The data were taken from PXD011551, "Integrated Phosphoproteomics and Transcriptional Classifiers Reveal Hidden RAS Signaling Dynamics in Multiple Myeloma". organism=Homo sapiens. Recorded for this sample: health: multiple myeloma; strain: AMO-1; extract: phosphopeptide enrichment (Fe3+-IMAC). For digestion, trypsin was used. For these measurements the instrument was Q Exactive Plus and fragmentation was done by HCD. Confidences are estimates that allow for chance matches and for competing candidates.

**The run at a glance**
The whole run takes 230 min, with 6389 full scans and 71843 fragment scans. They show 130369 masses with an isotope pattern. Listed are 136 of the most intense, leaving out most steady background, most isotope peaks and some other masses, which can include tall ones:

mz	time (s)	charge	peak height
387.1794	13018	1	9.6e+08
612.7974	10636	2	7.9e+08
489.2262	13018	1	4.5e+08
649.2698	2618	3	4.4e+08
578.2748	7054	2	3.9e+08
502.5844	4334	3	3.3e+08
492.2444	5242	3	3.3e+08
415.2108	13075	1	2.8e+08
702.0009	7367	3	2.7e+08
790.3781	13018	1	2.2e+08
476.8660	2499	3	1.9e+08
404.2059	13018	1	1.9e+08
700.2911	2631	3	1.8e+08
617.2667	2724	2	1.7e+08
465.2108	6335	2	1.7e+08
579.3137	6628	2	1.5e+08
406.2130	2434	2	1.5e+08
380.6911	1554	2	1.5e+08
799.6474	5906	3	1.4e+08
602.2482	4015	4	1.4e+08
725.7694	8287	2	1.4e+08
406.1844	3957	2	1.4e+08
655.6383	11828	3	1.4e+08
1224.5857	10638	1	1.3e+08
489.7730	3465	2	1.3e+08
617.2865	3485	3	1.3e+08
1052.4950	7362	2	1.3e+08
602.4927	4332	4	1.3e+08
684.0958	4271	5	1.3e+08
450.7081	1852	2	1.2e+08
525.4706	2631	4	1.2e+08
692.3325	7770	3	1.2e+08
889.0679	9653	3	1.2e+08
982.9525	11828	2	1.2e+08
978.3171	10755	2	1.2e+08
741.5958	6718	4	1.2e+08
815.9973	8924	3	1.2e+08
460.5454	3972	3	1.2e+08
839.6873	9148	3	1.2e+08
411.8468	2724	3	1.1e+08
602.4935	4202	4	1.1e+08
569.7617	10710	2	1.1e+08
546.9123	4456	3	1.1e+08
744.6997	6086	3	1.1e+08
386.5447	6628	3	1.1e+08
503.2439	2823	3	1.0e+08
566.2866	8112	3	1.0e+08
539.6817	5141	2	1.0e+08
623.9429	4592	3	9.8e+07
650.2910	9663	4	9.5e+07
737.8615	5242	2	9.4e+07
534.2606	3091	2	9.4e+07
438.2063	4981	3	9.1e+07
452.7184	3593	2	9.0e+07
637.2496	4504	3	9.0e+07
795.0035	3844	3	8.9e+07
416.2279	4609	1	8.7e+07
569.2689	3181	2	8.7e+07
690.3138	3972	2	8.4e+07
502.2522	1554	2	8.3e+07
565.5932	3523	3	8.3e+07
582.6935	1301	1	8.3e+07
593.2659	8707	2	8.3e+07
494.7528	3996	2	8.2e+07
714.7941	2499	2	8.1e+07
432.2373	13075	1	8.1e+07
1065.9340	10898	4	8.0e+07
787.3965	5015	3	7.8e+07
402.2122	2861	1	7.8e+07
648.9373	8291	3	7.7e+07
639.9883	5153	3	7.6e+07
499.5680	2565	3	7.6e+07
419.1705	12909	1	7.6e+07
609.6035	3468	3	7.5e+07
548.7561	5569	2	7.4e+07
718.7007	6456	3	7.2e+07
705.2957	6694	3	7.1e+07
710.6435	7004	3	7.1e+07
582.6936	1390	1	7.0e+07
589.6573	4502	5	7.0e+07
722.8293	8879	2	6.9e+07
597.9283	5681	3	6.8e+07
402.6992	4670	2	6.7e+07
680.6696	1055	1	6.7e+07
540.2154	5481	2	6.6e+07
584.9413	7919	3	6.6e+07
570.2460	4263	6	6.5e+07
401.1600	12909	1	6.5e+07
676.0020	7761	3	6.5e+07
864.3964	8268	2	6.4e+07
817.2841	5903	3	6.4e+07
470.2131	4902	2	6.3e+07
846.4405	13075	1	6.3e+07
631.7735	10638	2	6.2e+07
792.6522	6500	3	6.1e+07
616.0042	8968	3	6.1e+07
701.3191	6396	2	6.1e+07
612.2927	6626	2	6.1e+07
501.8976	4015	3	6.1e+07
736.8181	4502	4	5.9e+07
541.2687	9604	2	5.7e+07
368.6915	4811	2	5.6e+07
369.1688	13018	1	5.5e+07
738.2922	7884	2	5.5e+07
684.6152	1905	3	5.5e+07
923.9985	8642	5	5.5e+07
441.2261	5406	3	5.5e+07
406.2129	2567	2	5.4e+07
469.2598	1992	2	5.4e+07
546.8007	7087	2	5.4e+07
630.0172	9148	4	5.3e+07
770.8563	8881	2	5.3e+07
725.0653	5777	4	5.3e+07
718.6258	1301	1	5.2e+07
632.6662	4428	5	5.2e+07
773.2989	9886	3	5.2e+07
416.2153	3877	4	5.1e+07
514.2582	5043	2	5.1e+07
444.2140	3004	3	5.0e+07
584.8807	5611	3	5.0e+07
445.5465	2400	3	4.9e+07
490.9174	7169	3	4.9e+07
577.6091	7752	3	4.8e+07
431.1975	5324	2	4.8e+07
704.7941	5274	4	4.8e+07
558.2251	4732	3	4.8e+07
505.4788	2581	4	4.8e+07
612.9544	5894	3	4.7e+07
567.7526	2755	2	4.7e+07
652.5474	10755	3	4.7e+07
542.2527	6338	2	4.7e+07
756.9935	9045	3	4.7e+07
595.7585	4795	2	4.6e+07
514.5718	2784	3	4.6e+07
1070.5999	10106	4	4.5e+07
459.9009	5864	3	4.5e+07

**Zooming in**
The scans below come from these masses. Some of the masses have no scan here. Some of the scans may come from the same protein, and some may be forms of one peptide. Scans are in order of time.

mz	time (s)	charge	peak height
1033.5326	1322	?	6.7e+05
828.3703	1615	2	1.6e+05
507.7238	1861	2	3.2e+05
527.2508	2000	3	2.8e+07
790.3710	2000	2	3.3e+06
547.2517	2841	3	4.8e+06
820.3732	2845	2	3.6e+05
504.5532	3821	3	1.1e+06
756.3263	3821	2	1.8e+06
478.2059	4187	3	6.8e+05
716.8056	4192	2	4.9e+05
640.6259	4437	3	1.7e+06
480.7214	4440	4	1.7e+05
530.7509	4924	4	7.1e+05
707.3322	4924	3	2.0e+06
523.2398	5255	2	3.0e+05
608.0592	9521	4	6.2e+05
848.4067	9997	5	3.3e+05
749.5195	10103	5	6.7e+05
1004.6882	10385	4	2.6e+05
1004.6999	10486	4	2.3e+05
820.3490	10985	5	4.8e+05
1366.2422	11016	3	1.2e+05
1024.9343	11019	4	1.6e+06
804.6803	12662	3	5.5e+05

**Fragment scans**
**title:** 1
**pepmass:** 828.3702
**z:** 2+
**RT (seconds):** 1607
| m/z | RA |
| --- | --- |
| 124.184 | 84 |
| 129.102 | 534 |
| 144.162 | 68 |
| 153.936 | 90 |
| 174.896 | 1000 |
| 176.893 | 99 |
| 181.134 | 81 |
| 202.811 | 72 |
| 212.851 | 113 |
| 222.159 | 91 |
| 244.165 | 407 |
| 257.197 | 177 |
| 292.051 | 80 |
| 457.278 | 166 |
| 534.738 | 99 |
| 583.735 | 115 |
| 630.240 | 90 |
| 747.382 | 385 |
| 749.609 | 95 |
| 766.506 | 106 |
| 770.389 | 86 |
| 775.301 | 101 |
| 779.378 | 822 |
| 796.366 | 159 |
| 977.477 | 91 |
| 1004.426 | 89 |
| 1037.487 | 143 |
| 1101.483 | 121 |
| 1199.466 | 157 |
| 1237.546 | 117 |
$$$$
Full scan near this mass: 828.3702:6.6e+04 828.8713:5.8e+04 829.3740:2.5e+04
Assignment: KKAEPSEVDM[Oxidation]NS[Phospho]PK
Chance of being right: 65%
Competing matches: KKAEPS[Phospho]EVDM[Oxidation]NSPK - 25%
Fragment ions under the best match:
- y1-H2O, 129.102
- y2, 244.165
- b2, 257.197
- b4, 457.278
- precursor-H3PO4 2+, 779.378
- precursor-CH4SO 2+, 796.366
- y9-H3PO4, 1004.426
- y10-H3PO4, 1101.483
- y10, 1199.466

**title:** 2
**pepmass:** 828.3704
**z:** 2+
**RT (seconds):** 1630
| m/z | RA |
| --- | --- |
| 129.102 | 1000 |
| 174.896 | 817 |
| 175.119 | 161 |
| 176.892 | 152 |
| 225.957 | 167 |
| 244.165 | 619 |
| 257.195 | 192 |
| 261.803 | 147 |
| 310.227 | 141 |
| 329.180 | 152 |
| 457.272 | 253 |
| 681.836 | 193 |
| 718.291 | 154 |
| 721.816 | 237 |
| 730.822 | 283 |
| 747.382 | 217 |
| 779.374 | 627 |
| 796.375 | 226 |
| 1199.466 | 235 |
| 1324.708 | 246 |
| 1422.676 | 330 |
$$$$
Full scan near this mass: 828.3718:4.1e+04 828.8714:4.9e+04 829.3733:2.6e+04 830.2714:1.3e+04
Assignment: KKAEPSEVDM[Oxidation]NS[Phospho]PK
Chance of being right: 45%
Competing matches: KKAEPS[Phospho]EVDM[Oxidation]NSPK - 15%
Fragment ions under the best match:
- y1-H2O, 129.102
- y2, 244.165
- b2, 257.195
- b3-H2O, 310.227
- internal-KAE, 329.180
- b4, 457.272
- precursor-H3PO4 2+, 779.374
- precursor-CH4SO 2+, 796.375
- y10, 1199.466

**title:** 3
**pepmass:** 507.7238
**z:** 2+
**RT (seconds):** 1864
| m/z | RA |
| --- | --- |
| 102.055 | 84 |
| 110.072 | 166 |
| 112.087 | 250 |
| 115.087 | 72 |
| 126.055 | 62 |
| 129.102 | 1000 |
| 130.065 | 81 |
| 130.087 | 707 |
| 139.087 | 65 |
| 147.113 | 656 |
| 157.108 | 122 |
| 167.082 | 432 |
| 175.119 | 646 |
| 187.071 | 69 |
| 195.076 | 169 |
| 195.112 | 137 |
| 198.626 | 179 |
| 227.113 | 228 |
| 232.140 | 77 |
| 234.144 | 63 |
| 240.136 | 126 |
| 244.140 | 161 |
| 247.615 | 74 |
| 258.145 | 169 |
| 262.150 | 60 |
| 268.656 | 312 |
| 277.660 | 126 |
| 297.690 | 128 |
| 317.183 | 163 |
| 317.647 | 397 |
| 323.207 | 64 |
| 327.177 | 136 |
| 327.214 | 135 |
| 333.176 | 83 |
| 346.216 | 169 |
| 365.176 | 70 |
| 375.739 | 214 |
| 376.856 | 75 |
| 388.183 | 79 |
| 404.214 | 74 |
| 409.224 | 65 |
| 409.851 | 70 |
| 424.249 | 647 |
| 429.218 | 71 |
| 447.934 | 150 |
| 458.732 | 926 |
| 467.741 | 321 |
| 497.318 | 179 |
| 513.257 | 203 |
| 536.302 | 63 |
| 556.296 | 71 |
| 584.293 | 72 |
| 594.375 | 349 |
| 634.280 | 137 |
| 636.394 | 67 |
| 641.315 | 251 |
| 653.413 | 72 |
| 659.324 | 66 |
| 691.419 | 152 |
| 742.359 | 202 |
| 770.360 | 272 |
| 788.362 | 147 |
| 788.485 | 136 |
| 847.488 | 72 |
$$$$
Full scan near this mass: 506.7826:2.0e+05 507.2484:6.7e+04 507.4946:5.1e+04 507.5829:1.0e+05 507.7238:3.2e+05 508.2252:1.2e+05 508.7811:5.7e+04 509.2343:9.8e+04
Assignment: SRT[Phospho]WAGEK
Chance of being right: 98%
Fragment ions:
- imm E, 102.055
- imm R-NH3, 112.087
- y1-H2O, 129.102
- y1-NH3, 130.087
- y1, 147.113
- b2-NH3, 227.113
- b2, 244.140
- y2-H2O, 258.145
- b3-H3PO4, 327.177
- y3, 333.176
- y4, 404.214
- precursor-H3PO4 2+, 458.732
- b4-H3PO4, 513.257
- b5-H3PO4, 584.293
- b6-H3PO4, 641.315
- b7-H3PO4, 770.360

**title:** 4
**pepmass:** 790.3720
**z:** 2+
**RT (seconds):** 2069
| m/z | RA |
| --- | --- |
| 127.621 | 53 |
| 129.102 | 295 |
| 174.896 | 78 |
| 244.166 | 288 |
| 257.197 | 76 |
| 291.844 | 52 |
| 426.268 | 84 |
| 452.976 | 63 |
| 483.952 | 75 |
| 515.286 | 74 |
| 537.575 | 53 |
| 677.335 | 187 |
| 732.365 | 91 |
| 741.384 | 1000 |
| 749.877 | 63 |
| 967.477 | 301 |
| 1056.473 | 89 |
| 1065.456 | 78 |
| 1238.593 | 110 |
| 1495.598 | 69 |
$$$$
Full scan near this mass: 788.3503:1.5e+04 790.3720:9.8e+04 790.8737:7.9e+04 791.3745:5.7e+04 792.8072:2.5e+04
Assignment: KKEEPSQNDIS[Phospho]PK
Chance of being right: 85%
Fragment ions:
- y1-H2O, 129.102
- y2, 244.166
- b2, 257.197
- y4-H3PO4, 426.268
- b4, 515.286
- y12-H3PO4 2+, 677.335
- precursor-H3PO4 2+, 741.384
- y9-H3PO4, 967.477
- y9, 1065.456
- b11-H3PO4, 1238.593

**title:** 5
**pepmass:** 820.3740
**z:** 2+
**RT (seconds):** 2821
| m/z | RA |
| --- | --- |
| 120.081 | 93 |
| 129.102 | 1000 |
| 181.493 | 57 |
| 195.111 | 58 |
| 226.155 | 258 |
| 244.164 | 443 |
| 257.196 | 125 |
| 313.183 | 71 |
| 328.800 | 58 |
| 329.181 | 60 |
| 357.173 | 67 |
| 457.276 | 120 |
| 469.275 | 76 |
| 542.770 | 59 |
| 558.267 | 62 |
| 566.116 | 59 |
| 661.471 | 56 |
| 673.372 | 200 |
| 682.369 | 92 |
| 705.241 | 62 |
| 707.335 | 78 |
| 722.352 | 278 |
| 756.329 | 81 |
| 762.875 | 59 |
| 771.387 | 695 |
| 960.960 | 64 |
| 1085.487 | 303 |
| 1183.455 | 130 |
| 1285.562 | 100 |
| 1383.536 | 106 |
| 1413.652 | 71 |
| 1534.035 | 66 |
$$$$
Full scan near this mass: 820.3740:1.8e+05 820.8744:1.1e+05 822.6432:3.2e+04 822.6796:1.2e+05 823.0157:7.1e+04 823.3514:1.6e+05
Assignment: KKAEPSEVDMNS[Phospho]PK
Chance of being right: 85%
Fragment ions:
- y1-H2O, 129.102
- y2-H2O, 226.155
- y2, 244.164
- b2, 257.196
- y3-H3PO4, 313.183
- internal-KAE, 329.181
- b4, 457.276
- b10 2+, 558.267
- y13-H3PO4 2+, 707.335
- y13 2+, 756.329
- precursor-H3PO4 2+, 771.387
- y10-H3PO4, 1085.487
- y10, 1183.455
- y12-H3PO4, 1285.562
- y12, 1383.536
- y13-H3PO4, 1413.652

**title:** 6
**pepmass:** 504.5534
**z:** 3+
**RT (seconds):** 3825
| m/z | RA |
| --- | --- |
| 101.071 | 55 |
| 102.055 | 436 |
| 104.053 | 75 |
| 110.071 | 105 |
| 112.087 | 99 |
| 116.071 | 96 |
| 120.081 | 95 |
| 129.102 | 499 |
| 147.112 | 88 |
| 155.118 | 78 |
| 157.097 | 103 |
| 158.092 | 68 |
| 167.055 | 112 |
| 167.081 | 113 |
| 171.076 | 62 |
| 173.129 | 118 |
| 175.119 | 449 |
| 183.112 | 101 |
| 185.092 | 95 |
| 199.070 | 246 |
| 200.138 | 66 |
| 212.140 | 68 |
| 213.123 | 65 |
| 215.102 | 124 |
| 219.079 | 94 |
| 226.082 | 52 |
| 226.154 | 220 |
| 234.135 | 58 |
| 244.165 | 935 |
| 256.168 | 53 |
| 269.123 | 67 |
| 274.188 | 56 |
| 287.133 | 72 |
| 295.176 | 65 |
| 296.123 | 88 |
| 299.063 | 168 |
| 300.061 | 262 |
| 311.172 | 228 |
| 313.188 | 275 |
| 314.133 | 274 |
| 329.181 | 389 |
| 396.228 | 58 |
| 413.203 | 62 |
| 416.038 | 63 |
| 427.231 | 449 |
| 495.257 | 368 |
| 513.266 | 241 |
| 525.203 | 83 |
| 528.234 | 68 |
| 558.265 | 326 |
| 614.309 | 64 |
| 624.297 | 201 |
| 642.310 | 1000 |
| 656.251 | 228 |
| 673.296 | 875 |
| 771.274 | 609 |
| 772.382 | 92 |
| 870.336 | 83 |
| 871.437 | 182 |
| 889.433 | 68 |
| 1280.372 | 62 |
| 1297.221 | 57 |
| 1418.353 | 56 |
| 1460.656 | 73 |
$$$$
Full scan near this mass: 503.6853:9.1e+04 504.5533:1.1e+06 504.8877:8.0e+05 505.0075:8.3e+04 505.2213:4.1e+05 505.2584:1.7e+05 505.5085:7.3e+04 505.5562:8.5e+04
Assignment: KAEPSEVDMNS[Phospho]PK
Chance of being right: 99%
Fragment ions:
- imm E, 102.055
- imm M, 104.053
- y1-H2O, 129.102
- y1, 147.112
- y3-H3PO4 2+, 157.097
- internal-PS-H2O, 167.081
- b2-NH3, 183.112
- internal-PS, 185.092
- b2, 200.138
- internal-VD, 215.102
- y2-H2O, 226.154
- y2, 244.165
- internal-EPS-H2O, 296.123
- b3-H2O, 311.172
- y3-H3PO4, 313.188
- internal-EPS, 314.133
- b3, 329.181
- internal-PSEV, 413.203
- y4-H3PO4, 427.231
- b5-H2O, 495.257
- b5, 513.266
- y4, 525.203
- y5-H3PO4, 558.265
- a6, 614.309
- b6-H2O, 624.297
- b6, 642.310
- y5, 656.251
- y6-H3PO4, 673.296
- y6, 771.274
- y7, 870.336

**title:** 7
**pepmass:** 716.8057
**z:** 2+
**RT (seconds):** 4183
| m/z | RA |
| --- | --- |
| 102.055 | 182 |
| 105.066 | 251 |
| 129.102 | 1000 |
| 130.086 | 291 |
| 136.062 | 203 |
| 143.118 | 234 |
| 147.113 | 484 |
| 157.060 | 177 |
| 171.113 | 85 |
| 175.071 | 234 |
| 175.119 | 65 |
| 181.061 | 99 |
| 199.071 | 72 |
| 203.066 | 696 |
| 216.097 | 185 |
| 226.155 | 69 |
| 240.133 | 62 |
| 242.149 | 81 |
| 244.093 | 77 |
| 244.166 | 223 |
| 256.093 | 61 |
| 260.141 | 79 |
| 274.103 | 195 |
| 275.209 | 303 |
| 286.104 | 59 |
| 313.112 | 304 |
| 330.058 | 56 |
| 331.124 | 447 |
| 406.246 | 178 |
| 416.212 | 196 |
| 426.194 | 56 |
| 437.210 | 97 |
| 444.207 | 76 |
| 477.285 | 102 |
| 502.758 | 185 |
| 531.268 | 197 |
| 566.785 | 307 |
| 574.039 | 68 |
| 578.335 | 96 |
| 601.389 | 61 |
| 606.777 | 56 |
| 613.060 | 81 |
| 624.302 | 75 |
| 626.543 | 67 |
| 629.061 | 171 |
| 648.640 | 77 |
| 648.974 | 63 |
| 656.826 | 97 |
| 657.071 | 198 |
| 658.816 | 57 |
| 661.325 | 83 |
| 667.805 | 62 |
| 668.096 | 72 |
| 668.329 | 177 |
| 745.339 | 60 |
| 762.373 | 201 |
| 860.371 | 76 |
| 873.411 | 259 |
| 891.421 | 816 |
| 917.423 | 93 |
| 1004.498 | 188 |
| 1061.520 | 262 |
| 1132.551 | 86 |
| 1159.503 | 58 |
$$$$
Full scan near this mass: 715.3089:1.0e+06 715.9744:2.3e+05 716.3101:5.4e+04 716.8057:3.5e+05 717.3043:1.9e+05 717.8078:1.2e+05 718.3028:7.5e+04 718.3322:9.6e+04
Assignment: SDAGLES[Phospho]DTAMKK
Chance of being right: 98%
Fragment ions:
- imm E, 102.055
- y1-H2O, 129.102
- y1-NH3, 130.086
- internal-GL-CO, 143.118
- y1, 147.113
- internal-GL, 171.113
- a2, 175.071
- b2, 203.066
- internal-AGL, 242.149
- internal-DAG, 244.093
- b3-H2O, 256.093
- internal-MK, 260.141
- b3, 274.103
- y2, 275.209
- b4-H2O, 313.112
- b4, 331.124
- y3, 406.246
- a5, 416.212
- b5-H2O, 426.194
- b5, 444.207
- y4, 477.285
- y9-H3PO4 2+, 502.758
- y10-H3PO4 2+, 531.268
- y11-H3PO4 2+, 566.785
- y5, 578.335
- y11-H2O 2+, 606.777
- y12-H3PO4 2+, 624.302
- y7-H3PO4, 762.373
- y8-H3PO4, 891.421
- y9-H3PO4, 1004.498
- y10-H3PO4, 1061.520
- y11-H3PO4, 1132.551
- y10, 1159.503

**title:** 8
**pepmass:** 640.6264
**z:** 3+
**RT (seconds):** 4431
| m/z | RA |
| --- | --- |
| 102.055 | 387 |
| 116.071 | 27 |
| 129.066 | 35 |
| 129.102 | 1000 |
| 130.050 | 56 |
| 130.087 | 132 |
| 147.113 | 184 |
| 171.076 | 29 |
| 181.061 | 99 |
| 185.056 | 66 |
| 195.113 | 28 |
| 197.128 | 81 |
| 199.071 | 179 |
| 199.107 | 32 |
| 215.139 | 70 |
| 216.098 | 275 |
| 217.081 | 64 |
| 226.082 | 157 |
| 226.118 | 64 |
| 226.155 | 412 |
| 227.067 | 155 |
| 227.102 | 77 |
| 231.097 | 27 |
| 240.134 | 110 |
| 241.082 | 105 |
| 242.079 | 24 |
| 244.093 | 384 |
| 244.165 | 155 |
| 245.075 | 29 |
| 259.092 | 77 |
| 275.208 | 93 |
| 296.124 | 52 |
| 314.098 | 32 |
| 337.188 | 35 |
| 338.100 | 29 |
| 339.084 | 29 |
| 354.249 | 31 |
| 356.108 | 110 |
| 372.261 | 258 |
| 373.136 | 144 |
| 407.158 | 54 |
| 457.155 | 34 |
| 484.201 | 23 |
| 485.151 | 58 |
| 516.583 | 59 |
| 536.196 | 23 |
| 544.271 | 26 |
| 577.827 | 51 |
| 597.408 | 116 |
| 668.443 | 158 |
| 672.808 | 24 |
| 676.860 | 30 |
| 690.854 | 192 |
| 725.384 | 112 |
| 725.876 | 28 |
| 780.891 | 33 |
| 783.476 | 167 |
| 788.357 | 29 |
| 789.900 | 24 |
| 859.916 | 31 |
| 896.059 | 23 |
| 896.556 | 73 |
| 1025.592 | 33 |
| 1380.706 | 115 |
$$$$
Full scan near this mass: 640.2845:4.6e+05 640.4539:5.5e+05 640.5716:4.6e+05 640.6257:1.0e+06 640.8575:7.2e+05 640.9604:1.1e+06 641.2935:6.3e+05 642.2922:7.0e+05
Assignment: NEEPS[Phospho]EEEIDAPKPKK
Chance of being right: 99%
Fragment ions:
- imm E, 102.055
- y1-H2O, 129.102
- y1-NH3, 130.087
- y1, 147.113
- a2, 216.098
- b2-H2O, 226.082
- b2-NH3, 227.067
- b2, 244.093
- y2, 275.208
- y3-H2O, 354.249
- b3-NH3, 356.108
- y3, 372.261
- b3, 373.136
- y13 3+, 516.583
- y10 2+, 577.827
- y5, 597.408
- y6, 668.443
- y12-H3PO4 2+, 676.860
- y13-H3PO4 2+, 725.384
- y7, 783.476
- y14-H3PO4 2+, 789.900
- y8, 896.556
- y9, 1025.592

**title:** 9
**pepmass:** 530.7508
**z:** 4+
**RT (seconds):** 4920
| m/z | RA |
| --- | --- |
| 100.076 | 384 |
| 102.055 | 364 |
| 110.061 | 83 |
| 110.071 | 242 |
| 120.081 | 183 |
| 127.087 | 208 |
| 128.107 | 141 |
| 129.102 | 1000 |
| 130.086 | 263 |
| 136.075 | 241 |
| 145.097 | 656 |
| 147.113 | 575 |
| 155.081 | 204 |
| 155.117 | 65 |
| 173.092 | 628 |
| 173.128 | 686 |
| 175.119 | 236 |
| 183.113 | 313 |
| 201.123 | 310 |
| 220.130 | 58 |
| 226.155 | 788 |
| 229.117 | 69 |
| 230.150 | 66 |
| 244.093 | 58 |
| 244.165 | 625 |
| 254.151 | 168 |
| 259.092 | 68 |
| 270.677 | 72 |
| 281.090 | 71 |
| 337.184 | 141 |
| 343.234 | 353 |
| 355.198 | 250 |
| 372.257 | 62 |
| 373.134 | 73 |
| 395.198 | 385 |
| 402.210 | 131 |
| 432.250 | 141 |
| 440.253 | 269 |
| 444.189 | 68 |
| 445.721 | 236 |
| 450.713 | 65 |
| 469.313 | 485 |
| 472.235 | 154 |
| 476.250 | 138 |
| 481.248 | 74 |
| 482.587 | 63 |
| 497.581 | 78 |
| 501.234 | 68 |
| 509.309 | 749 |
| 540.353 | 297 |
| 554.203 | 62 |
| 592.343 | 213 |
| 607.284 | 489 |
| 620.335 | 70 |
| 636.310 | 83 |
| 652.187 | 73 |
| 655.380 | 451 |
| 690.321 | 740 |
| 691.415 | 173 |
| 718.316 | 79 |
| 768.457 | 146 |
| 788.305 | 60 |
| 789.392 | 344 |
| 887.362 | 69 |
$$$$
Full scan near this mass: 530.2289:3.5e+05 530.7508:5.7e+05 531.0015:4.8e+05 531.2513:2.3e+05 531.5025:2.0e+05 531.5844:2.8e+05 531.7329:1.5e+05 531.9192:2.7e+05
Assignment: VTKNEEPS[Phospho]EEEIDAPKPK
Chance of being right: 85%
Competing matches: VT[Phospho]KNEEPSEEEIDAPKPK - 5%
Fragment ions under the best match:
- imm E, 102.055
- y1-H2O, 129.102
- y1-NH3, 130.086
- y1, 147.113
- a2, 173.128
- b2-H2O, 183.113
- b2, 201.123
- y2-H2O, 226.155
- y2, 244.165
- y5 2+, 270.677
- y3, 372.257
- internal-NEE, 373.134
- y8-H2O 2+, 440.253
- y4, 469.313
- y5, 540.353
- internal-PS[Phospho]EEE, 652.187
- y6, 655.380
- y7, 768.457

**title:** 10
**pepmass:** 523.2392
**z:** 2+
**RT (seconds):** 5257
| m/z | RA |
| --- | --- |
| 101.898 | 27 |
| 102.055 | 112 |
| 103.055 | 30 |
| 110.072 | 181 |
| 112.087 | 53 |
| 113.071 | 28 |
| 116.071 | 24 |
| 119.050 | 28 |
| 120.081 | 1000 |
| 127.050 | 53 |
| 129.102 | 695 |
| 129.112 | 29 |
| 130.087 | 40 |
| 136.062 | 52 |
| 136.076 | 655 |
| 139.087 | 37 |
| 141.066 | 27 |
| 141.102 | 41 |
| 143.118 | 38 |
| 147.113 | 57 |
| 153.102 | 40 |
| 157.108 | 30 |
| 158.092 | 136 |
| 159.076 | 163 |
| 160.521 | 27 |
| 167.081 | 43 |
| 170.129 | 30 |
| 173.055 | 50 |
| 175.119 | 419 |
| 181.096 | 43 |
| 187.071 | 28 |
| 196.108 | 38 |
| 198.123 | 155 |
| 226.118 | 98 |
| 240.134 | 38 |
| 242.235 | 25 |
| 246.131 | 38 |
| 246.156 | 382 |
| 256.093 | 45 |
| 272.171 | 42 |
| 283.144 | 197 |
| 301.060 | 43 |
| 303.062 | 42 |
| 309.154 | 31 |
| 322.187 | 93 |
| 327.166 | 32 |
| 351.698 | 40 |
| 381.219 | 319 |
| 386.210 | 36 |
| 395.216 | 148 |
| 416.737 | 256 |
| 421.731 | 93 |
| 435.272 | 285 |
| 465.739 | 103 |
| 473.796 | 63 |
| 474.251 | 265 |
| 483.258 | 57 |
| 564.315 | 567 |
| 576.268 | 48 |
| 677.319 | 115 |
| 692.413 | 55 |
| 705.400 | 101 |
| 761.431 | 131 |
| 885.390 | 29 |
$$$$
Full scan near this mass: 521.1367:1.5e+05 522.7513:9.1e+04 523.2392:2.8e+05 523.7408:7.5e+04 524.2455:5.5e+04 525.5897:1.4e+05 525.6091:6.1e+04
Assignment: DAS[Phospho]KELFR
Chance of being right: 99%
Fragment ions:
- imm E, 102.055
- imm R-NH3, 112.087
- imm F, 120.081
- y1-H2O, 157.108
- y1-NH3, 158.092
- a2, 159.076
- y1, 175.119
- b2, 187.071
- b3-H3PO4, 256.093
- y2, 322.187
- y6-H3PO4 2+, 381.219
- y7-H3PO4 2+, 416.737
- y3, 435.272
- precursor-H3PO4 2+, 474.251
- y4, 564.315
- y5, 692.413
- y6-H3PO4, 761.431

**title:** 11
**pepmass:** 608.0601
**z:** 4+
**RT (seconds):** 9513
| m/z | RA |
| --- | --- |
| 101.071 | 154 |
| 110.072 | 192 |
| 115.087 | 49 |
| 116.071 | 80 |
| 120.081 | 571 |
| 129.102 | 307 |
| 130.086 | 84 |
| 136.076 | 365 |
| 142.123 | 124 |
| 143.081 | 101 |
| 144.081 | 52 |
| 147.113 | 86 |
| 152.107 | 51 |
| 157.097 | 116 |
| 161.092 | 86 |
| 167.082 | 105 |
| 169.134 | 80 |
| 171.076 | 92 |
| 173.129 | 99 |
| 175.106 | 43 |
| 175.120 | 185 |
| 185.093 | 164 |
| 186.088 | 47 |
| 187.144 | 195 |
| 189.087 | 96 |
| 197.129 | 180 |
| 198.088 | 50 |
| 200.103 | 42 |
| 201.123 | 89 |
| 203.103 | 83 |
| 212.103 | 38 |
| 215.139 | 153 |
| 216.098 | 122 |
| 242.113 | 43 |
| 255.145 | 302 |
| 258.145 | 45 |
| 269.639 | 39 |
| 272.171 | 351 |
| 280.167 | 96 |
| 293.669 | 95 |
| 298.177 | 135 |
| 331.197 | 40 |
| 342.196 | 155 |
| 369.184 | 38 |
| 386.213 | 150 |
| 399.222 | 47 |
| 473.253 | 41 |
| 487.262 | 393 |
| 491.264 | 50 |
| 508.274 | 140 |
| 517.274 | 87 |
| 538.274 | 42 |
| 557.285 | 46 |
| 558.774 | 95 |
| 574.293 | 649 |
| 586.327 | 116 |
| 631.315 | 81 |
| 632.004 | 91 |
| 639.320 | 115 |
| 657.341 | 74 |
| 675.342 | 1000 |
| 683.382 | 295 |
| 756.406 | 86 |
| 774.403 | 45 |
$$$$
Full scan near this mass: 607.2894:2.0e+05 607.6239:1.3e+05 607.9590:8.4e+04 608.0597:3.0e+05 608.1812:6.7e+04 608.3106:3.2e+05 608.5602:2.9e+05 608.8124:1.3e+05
Assignment: LTTTGQVTS[Phospho]PVKGASFVTSTNPR
Chance of being right: 55%
Competing matches: LTTTGQVT[Phospho]SPVKGASFVTSTNPR - 10%; LTTTGQVTSPVKGAS[Phospho]FVTSTNPR - 10%; LTT[Phospho]TGQVTSPVKGASFVTSTNPR - 5%
Fragment ions under the best match:
- imm Q, 101.071
- imm F, 120.081
- internal-TS-CO, 161.092
- internal-TS-H2O, 171.076
- internal-VT-CO, 173.129
- internal-TT-CO, 175.106
- y1, 175.120
- internal-TT-H2O, 185.093
- internal-GQ, 186.088
- a2, 187.144
- internal-TS, 189.087
- b2-H2O, 197.129
- internal-TN-H2O, 198.088
- internal-VT, 201.123
- internal-TT, 203.103
- internal-NP, 212.103
- b2, 215.139
- internal-TN, 216.098
- y2-NH3, 255.145
- y2, 272.171
- b3-H2O, 298.177
- y3-NH3, 369.184
- y3, 386.213
- b4-H2O, 399.222
- y4, 487.262
- y5, 574.293
- y6, 675.342
- y7-H2O, 756.406
- y7, 774.403

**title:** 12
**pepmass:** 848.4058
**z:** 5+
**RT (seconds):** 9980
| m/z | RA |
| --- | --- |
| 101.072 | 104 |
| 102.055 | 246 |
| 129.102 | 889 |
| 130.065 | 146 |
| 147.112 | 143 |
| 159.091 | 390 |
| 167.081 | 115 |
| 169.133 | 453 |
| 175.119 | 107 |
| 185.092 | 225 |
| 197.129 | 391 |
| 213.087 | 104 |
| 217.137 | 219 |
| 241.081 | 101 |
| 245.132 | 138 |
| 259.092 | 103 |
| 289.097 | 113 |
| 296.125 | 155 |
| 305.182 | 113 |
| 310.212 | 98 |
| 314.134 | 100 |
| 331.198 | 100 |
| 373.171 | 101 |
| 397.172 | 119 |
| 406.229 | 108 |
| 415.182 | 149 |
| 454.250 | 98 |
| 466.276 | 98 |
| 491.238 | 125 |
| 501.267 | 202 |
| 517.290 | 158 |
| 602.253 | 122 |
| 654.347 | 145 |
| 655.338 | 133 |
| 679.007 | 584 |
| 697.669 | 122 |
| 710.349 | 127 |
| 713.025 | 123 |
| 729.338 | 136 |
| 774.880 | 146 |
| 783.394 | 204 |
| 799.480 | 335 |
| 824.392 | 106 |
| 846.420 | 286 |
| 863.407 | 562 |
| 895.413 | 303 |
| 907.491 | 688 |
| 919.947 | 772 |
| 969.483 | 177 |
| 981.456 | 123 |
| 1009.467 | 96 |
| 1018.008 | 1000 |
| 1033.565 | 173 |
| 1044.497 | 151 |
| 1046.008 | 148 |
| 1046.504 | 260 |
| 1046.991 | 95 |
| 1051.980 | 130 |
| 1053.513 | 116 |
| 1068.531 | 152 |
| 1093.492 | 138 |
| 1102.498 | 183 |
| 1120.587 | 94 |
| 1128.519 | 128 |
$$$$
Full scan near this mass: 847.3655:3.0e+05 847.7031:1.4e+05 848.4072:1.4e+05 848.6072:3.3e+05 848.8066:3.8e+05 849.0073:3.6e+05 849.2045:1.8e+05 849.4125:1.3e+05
Assignment: KEDKPEGQS[Phospho]PVKAEWPSETPVLC[Carbamidomethyl]QQC[Carbamidomethyl]GGKPGVTFTSAK
Chance of being right: 90%
Fragment ions:
- imm Q, 101.072
- imm E, 102.055
- y1-H2O, 129.102
- y1, 147.112
- imm W, 159.091
- internal-PS-H2O, 167.081
- internal-PV-CO, 169.133
- internal-PS, 185.092
- internal-PV, 197.129
- internal-C[Carbamidomethyl]Q, 289.097
- internal-PSE-H2O, 296.125
- y3, 305.182
- internal-PVL, 310.212
- internal-PSE, 314.134
- b3, 373.171
- y4, 406.229
- internal-PSET, 415.182
- y9 2+, 454.250
- b9-H3PO4 2+, 491.238
- b4, 501.267
- y6, 654.347
- y13 2+, 655.338
- y19 3+, 679.007
- b13-NH3 2+, 729.338
- y15-NH3 2+, 774.880
- y15 2+, 783.394
- b15-H3PO4 2+, 846.420
- y16 2+, 863.407
- b15 2+, 895.413
- y9, 907.491
- y17 2+, 919.947
- y18 2+, 969.483
- b9-H3PO4, 981.456
- y19 2+, 1018.008
- b18 2+, 1051.980
- b19-H3PO4 2+, 1053.513
- y20 2+, 1068.531
- b19-H2O 2+, 1093.492
- b19 2+, 1102.498

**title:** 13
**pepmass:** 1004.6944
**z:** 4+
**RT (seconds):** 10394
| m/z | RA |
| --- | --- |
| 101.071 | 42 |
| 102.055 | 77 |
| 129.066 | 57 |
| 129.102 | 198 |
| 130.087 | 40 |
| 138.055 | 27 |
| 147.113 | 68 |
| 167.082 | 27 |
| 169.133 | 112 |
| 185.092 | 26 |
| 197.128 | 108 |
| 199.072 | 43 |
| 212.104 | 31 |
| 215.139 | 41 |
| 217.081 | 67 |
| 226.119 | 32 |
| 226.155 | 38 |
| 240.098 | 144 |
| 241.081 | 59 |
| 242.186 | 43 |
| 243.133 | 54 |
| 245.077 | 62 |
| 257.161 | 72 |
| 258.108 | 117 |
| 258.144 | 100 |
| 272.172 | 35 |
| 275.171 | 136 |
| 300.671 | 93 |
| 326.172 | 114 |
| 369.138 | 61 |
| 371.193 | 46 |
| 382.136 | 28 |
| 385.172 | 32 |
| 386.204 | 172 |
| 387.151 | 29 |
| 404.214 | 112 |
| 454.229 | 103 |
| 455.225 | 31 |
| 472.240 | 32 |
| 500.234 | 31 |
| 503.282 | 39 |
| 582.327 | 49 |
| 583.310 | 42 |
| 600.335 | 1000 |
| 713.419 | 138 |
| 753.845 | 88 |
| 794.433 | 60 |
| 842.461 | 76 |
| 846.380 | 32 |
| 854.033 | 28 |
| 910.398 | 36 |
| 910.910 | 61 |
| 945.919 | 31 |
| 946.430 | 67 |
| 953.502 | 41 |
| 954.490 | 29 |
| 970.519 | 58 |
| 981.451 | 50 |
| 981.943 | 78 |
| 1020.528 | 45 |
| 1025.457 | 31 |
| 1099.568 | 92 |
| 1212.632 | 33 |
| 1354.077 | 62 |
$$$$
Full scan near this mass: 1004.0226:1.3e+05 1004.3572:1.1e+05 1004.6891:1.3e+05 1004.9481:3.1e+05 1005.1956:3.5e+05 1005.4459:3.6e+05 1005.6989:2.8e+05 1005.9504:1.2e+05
Assignment: LKNGFPHPEPDC[Carbamidomethyl]NPSEAASEESNS[Phospho]EIEQEIPVEQK
Chance of being right: 35%
Competing matches: LKNGFPHPEPDC[Carbamidomethyl]NPSEAASEES[Phospho]NSEIEQEIPVEQK - 35%; LKNGFPHPEPDC[Carbamidomethyl]NPSEAAS[Phospho]EESNSEIEQEIPVEQK - 25%
Fragment ions under the best match:
- imm Q, 101.071
- imm E, 102.055
- y1-H2O, 129.102
- y1-NH3, 130.087
- y1, 147.113
- internal-PS-H2O, 167.082
- internal-PV-CO, 169.133
- internal-PS, 185.092
- internal-PV, 197.128
- internal-SE-H2O, 199.072
- internal-NP, 212.104
- internal-EI-CO, 215.139
- internal-SE, 217.081
- internal-EQ-H2O, 240.098
- b2, 242.186
- internal-EI, 243.133
- y2-H2O, 257.161
- internal-EQ, 258.108
- y2-NH3, 258.144
- y2, 275.171
- y5 2+, 300.671
- internal-PVE, 326.172
- internal-EQE-H2O, 369.138
- internal-IEQ, 371.193
- internal-PSEA, 385.172
- y3-H2O, 386.204
- internal-EQE, 387.151
- y3, 404.214
- internal-PVEQ, 454.229
- internal-EIEQ, 500.234
- y4, 503.282
- y5-H2O, 582.327
- y5-NH3, 583.310
- y5, 600.335
- y6, 713.419
- b13 2+, 753.845
- b7, 794.433
- y7, 842.461
- y14-H2O 2+, 846.380
- b16 2+, 910.398
- y15-H2O 2+, 910.910
- b17 2+, 945.919
- y8-NH3, 953.502
- y8, 970.519
- b18 2+, 981.451
- b9, 1020.528
- y9, 1099.568
- y10, 1212.632

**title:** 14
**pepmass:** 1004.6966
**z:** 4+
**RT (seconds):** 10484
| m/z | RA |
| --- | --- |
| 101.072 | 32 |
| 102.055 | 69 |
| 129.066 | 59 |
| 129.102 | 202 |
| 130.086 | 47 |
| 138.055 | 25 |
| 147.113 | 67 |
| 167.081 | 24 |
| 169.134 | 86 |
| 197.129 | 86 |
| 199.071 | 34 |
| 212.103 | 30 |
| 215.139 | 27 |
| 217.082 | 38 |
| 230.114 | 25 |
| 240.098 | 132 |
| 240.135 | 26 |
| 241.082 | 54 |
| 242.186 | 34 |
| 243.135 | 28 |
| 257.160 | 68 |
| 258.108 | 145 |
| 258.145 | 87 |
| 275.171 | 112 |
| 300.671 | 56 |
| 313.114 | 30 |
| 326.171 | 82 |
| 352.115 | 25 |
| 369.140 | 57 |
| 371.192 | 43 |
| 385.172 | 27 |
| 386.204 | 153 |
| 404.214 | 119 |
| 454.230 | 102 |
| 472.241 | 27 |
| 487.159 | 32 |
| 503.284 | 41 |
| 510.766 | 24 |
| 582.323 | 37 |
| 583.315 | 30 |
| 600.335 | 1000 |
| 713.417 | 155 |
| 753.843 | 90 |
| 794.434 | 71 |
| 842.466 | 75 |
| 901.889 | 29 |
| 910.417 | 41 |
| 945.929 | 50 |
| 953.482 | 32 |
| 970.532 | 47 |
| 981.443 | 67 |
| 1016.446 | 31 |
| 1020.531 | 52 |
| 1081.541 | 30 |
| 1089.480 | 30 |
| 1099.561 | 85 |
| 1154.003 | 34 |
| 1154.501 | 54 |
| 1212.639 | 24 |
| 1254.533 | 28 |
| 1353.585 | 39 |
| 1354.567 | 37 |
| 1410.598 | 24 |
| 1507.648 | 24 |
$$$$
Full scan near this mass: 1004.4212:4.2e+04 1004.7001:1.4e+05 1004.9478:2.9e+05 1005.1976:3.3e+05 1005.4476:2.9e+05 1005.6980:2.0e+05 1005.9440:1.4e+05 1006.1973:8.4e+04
Assignment: LKNGFPHPEPDC[Carbamidomethyl]NPSEAASEESNS[Phospho]EIEQEIPVEQK
Chance of being right: 55%
Competing matches: LKNGFPHPEPDC[Carbamidomethyl]NPSEAASEES[Phospho]NSEIEQEIPVEQK - 40%
Fragment ions under the best match:
- imm Q, 101.072
- imm E, 102.055
- y1-H2O, 129.102
- y1-NH3, 130.086
- y1, 147.113
- internal-PV-CO, 169.134
- internal-PV, 197.129
- internal-SE-H2O, 199.071
- internal-NP, 212.103
- internal-EI-CO, 215.139
- internal-SE, 217.082
- internal-AAS, 230.114
- internal-EQ-H2O, 240.098
- b2, 242.186
- internal-EI, 243.135
- y2-H2O, 257.160
- internal-EQ, 258.108
- y2-NH3, 258.145
- y2, 275.171
- y5 2+, 300.671
- internal-PVE, 326.171
- internal-IEQ, 371.192
- internal-PSEA, 385.172
- y3-H2O, 386.204
- y3, 404.214
- internal-PVEQ, 454.230
- internal-PDC[Carbamidomethyl]N, 487.159
- y4, 503.284
- b9 2+, 510.766
- y5-H2O, 582.323
- y5-NH3, 583.315
- y5, 600.335
- y6, 713.417
- b13 2+, 753.843
- b7, 794.434
- y7, 842.466
- b16-NH3 2+, 901.889
- b16 2+, 910.417
- b17 2+, 945.929
- y8, 970.532
- b18 2+, 981.443
- b19-NH3 2+, 1016.446
- b9, 1020.531
- y9-H2O, 1081.541
- b20 2+, 1089.480
- y9, 1099.561
- b21 2+, 1154.003
- y20-H2O 2+, 1154.501
- y10, 1212.639
- b23 2+, 1254.533
- b25-H3PO4 2+, 1353.585

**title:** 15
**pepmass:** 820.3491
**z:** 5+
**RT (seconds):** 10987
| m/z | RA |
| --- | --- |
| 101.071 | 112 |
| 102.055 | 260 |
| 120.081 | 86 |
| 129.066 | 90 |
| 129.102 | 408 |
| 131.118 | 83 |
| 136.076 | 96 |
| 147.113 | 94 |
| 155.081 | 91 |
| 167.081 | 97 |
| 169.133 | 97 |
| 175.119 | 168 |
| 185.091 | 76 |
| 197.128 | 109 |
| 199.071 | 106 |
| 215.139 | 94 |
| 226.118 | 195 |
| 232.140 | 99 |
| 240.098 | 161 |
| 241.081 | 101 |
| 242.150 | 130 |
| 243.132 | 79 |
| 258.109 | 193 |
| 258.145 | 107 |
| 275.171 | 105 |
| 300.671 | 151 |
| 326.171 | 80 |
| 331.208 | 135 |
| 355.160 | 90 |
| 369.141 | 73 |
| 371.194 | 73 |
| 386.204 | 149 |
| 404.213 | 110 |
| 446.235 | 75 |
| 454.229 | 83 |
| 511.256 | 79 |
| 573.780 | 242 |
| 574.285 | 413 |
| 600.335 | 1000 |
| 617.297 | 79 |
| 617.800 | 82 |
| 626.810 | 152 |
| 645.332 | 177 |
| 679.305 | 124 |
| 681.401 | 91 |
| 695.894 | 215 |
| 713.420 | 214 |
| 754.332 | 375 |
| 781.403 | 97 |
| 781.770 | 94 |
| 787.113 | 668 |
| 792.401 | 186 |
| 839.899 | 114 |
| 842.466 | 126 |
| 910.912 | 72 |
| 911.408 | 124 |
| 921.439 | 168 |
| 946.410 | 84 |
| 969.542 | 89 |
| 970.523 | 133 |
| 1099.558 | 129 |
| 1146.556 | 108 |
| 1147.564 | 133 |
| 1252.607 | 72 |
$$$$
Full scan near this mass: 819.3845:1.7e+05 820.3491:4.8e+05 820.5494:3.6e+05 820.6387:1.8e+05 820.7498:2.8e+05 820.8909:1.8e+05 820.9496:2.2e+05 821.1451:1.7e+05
Assignment: LKN[Deamidated]GFPHPEPDC[Carbamidomethyl]NPS[Phospho]EAAS[Phospho]EESNSEIEQEIPVEQK at M+1
Chance of being right: 85%
Fragment ions:
- imm Q, 101.071
- imm E, 102.055
- imm F, 120.081
- y1-H2O, 129.102
- y1, 147.113
- y2-NH3, 258.145
- y2, 275.171
- y5 2+, 300.671
- internal-PVE, 326.171
- internal-IEQ, 371.194
- y3-H2O, 386.204
- y3, 404.213
- internal-PVEQ, 454.229
- b9 2+, 511.256
- y5, 600.335
- b11 2+, 617.297
- b11 2+ iso1, 617.800
- y6, 713.420
- b13 2+, 754.332
- y7, 842.466
- y8, 970.523
- y9, 1099.558

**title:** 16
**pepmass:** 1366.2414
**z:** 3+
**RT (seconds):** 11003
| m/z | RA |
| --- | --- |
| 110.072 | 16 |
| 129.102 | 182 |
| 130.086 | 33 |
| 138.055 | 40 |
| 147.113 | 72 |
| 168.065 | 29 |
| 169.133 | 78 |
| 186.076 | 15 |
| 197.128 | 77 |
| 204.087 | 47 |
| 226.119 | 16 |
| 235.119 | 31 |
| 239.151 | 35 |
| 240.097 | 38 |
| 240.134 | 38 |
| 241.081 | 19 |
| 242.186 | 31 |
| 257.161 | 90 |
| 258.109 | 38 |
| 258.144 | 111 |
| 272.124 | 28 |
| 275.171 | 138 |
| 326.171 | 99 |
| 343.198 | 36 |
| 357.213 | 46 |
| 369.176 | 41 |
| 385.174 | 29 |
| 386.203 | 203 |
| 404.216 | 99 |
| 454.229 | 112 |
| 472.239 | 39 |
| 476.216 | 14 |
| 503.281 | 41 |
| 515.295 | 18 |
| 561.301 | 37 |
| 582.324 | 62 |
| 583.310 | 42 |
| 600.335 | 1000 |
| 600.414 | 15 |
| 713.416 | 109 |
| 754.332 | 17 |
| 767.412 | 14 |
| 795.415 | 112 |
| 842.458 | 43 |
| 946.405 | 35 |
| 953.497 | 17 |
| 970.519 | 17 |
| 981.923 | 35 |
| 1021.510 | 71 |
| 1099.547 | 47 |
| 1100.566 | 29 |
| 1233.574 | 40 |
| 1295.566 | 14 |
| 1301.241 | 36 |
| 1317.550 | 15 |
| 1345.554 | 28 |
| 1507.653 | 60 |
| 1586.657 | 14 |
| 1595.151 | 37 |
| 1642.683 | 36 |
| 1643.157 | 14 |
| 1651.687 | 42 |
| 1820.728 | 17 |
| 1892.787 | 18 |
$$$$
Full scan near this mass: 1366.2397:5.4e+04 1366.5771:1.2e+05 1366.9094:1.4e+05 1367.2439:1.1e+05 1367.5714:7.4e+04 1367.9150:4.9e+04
Assignment: LKN[Deamidated]GFPHPEPDC[Carbamidomethyl]NPS[Phospho]EAAS[Phospho]EESNSEIEQEIPVEQK
Chance of being right: 90%
Fragment ions:
- imm H, 110.072
- y1-H2O, 129.102
- y1-NH3, 130.086
- y1, 147.113
- internal-PV-CO, 169.133
- internal-PV, 197.128
- internal-PH, 235.119
- internal-EQ-H2O, 240.097
- b2, 242.186
- y2-H2O, 257.161
- internal-EQ, 258.109
- y2-NH3, 258.144
- internal-EAA, 272.124
- y2, 275.171
- internal-PVE, 326.171
- b3, 357.213
- y3-H2O, 386.203
- y3, 404.216
- internal-PVEQ, 454.229
- y4, 503.281
- b5, 561.301
- y5-H2O, 582.324
- y5-NH3, 583.310
- y5, 600.335
- y6, 713.416
- b13 2+, 754.332
- b7, 795.415
- y7, 842.458
- y8-NH3, 953.497
- y8, 970.519
- b9, 1021.510
- y9, 1099.547
- b11, 1233.574
- b13, 1507.653
- y28-NH3 2+, 1643.157

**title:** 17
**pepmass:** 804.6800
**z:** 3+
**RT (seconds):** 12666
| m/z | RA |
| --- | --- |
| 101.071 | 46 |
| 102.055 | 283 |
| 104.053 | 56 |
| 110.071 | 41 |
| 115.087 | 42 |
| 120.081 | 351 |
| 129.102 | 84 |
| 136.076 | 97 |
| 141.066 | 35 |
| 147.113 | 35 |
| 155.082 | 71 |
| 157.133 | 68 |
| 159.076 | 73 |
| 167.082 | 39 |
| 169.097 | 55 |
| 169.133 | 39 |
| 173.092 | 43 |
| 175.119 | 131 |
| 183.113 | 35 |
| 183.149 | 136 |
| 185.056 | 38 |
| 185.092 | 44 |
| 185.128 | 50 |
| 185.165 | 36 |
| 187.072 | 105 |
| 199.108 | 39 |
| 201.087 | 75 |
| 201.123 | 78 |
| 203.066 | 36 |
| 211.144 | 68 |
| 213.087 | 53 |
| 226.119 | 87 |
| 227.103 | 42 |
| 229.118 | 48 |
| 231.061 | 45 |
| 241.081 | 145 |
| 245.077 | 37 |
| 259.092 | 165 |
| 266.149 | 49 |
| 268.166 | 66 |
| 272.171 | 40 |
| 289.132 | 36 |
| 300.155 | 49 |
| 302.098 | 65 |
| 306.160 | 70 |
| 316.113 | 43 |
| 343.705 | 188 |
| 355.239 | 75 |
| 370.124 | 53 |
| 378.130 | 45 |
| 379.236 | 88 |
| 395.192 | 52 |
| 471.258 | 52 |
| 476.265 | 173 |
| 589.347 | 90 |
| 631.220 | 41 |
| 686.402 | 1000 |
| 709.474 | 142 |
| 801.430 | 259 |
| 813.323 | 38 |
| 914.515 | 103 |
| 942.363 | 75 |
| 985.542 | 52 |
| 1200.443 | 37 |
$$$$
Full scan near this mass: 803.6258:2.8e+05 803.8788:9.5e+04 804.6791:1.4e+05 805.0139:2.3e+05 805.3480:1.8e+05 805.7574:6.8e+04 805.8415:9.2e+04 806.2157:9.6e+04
Assignment: GEDAEES[Phospho]LEEEEALDPLGIMR
Chance of being right: 99%
Fragment ions:
- imm E, 102.055
- imm M, 104.053
- internal-AL-CO, 157.133
- a2, 159.076
- internal-AE-CO, 173.092
- y1, 175.119
- internal-PL-CO, 183.149
- internal-DP-CO, 185.092
- internal-AL, 185.128
- b2, 187.072
- internal-AE, 201.087
- internal-LD-CO, 201.123
- internal-PL, 211.144
- internal-DP, 213.087
- internal-LD, 229.118
- internal-EE-H2O, 241.081
- internal-ED, 245.077
- internal-EE, 259.092
- internal-PLG, 268.166
- y2-NH3, 289.132
- internal-ALD, 300.155
- b3, 302.098
- y2, 306.160
- internal-EDA, 316.113
- y6 2+, 343.705
- y4, 476.265
- y5, 589.347
- b6, 631.220
- y6, 686.402
- y7, 801.430
- b8-H3PO4, 813.323
- y8, 914.515
- b9-H3PO4, 942.363
- y9, 985.542
- b11-H3PO4, 1200.443

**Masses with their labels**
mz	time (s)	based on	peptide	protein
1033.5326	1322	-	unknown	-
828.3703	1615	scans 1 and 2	KKAEPSEVDM[Oxidation]NS[Phospho]PK (site uncertain)	DDX21
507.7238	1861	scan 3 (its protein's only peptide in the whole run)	SRT[Phospho]WAGEK	CDC25A (rests on one peptide)
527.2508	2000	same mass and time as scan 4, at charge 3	KKEEPSQNDIS[Phospho]PK	DDX21
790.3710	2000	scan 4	KKEEPSQNDIS[Phospho]PK	DDX21
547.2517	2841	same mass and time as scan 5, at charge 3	KKAEPSEVDMNS[Phospho]PK	DDX21
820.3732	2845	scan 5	KKAEPSEVDMNS[Phospho]PK	DDX21
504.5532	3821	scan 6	KAEPSEVDMNS[Phospho]PK	DDX21
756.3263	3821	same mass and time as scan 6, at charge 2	KAEPSEVDMNS[Phospho]PK	DDX21
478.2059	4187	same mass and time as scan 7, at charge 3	SDAGLES[Phospho]DTAMKK	DDX21
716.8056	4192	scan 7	SDAGLES[Phospho]DTAMKK	DDX21
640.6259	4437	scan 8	NEEPS[Phospho]EEEIDAPKPKK	DDX21
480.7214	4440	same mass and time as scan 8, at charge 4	NEEPS[Phospho]EEEIDAPKPKK	DDX21
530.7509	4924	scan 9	VTKNEEPS[Phospho]EEEIDAPKPK (site uncertain)	DDX21
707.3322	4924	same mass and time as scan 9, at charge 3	VTKNEEPS[Phospho]EEEIDAPKPK (site uncertain)	DDX21
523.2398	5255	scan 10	DAS[Phospho]KELFR	HS1BP3
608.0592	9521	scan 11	LTTTGQVTS[Phospho]PVKGASFVTSTNPR (site uncertain)	LIG3
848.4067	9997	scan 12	KEDKPEGQS[Phospho]PVKAEWPSETPVLC[Carbamidomethyl]QQC[Carbamidomethyl]GGKPGVTFTSAK	UBE2O
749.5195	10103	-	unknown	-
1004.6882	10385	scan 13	LKNGFPHPEPDC[Carbamidomethyl]NPSEAASEESNS[Phospho]EIEQEIPVEQK (site uncertain)	DDX21
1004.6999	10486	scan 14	LKNGFPHPEPDC[Carbamidomethyl]NPSEAASEESNS[Phospho]EIEQEIPVEQK (site uncertain)	DDX21
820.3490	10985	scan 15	LKN[Deamidated]GFPHPEPDC[Carbamidomethyl]NPS[Phospho]EAAS[Phospho]EESNSEIEQEIPVEQK at M+1	DDX21
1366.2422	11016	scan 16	LKN[Deamidated]GFPHPEPDC[Carbamidomethyl]NPS[Phospho]EAAS[Phospho]EESNSEIEQEIPVEQK	DDX21
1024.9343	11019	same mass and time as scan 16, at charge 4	LKN[Deamidated]GFPHPEPDC[Carbamidomethyl]NPS[Phospho]EAAS[Phospho]EESNSEIEQEIPVEQK	DDX21
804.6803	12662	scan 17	GEDAEES[Phospho]LEEEEALDPLGIMR	HS1BP3

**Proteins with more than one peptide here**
- Scans 1, 4, 5, 6, 7, 8, 9, 13, 14, 15 and 16: 7 peptides of Nucleolar RNA helicase 2 (DDX21, Q9NR30). These scans cover residues 7-19, 60-73, 79-91, 114-132 and 150-184 of its 783 residues. Scan 2 may belong here too.
- Scans 10 and 17: 2 peptides of HCLS1-binding protein 3 (HS1BP3, Q53T59). These scans cover residues 188-208 and 300-307 of its 392 residues.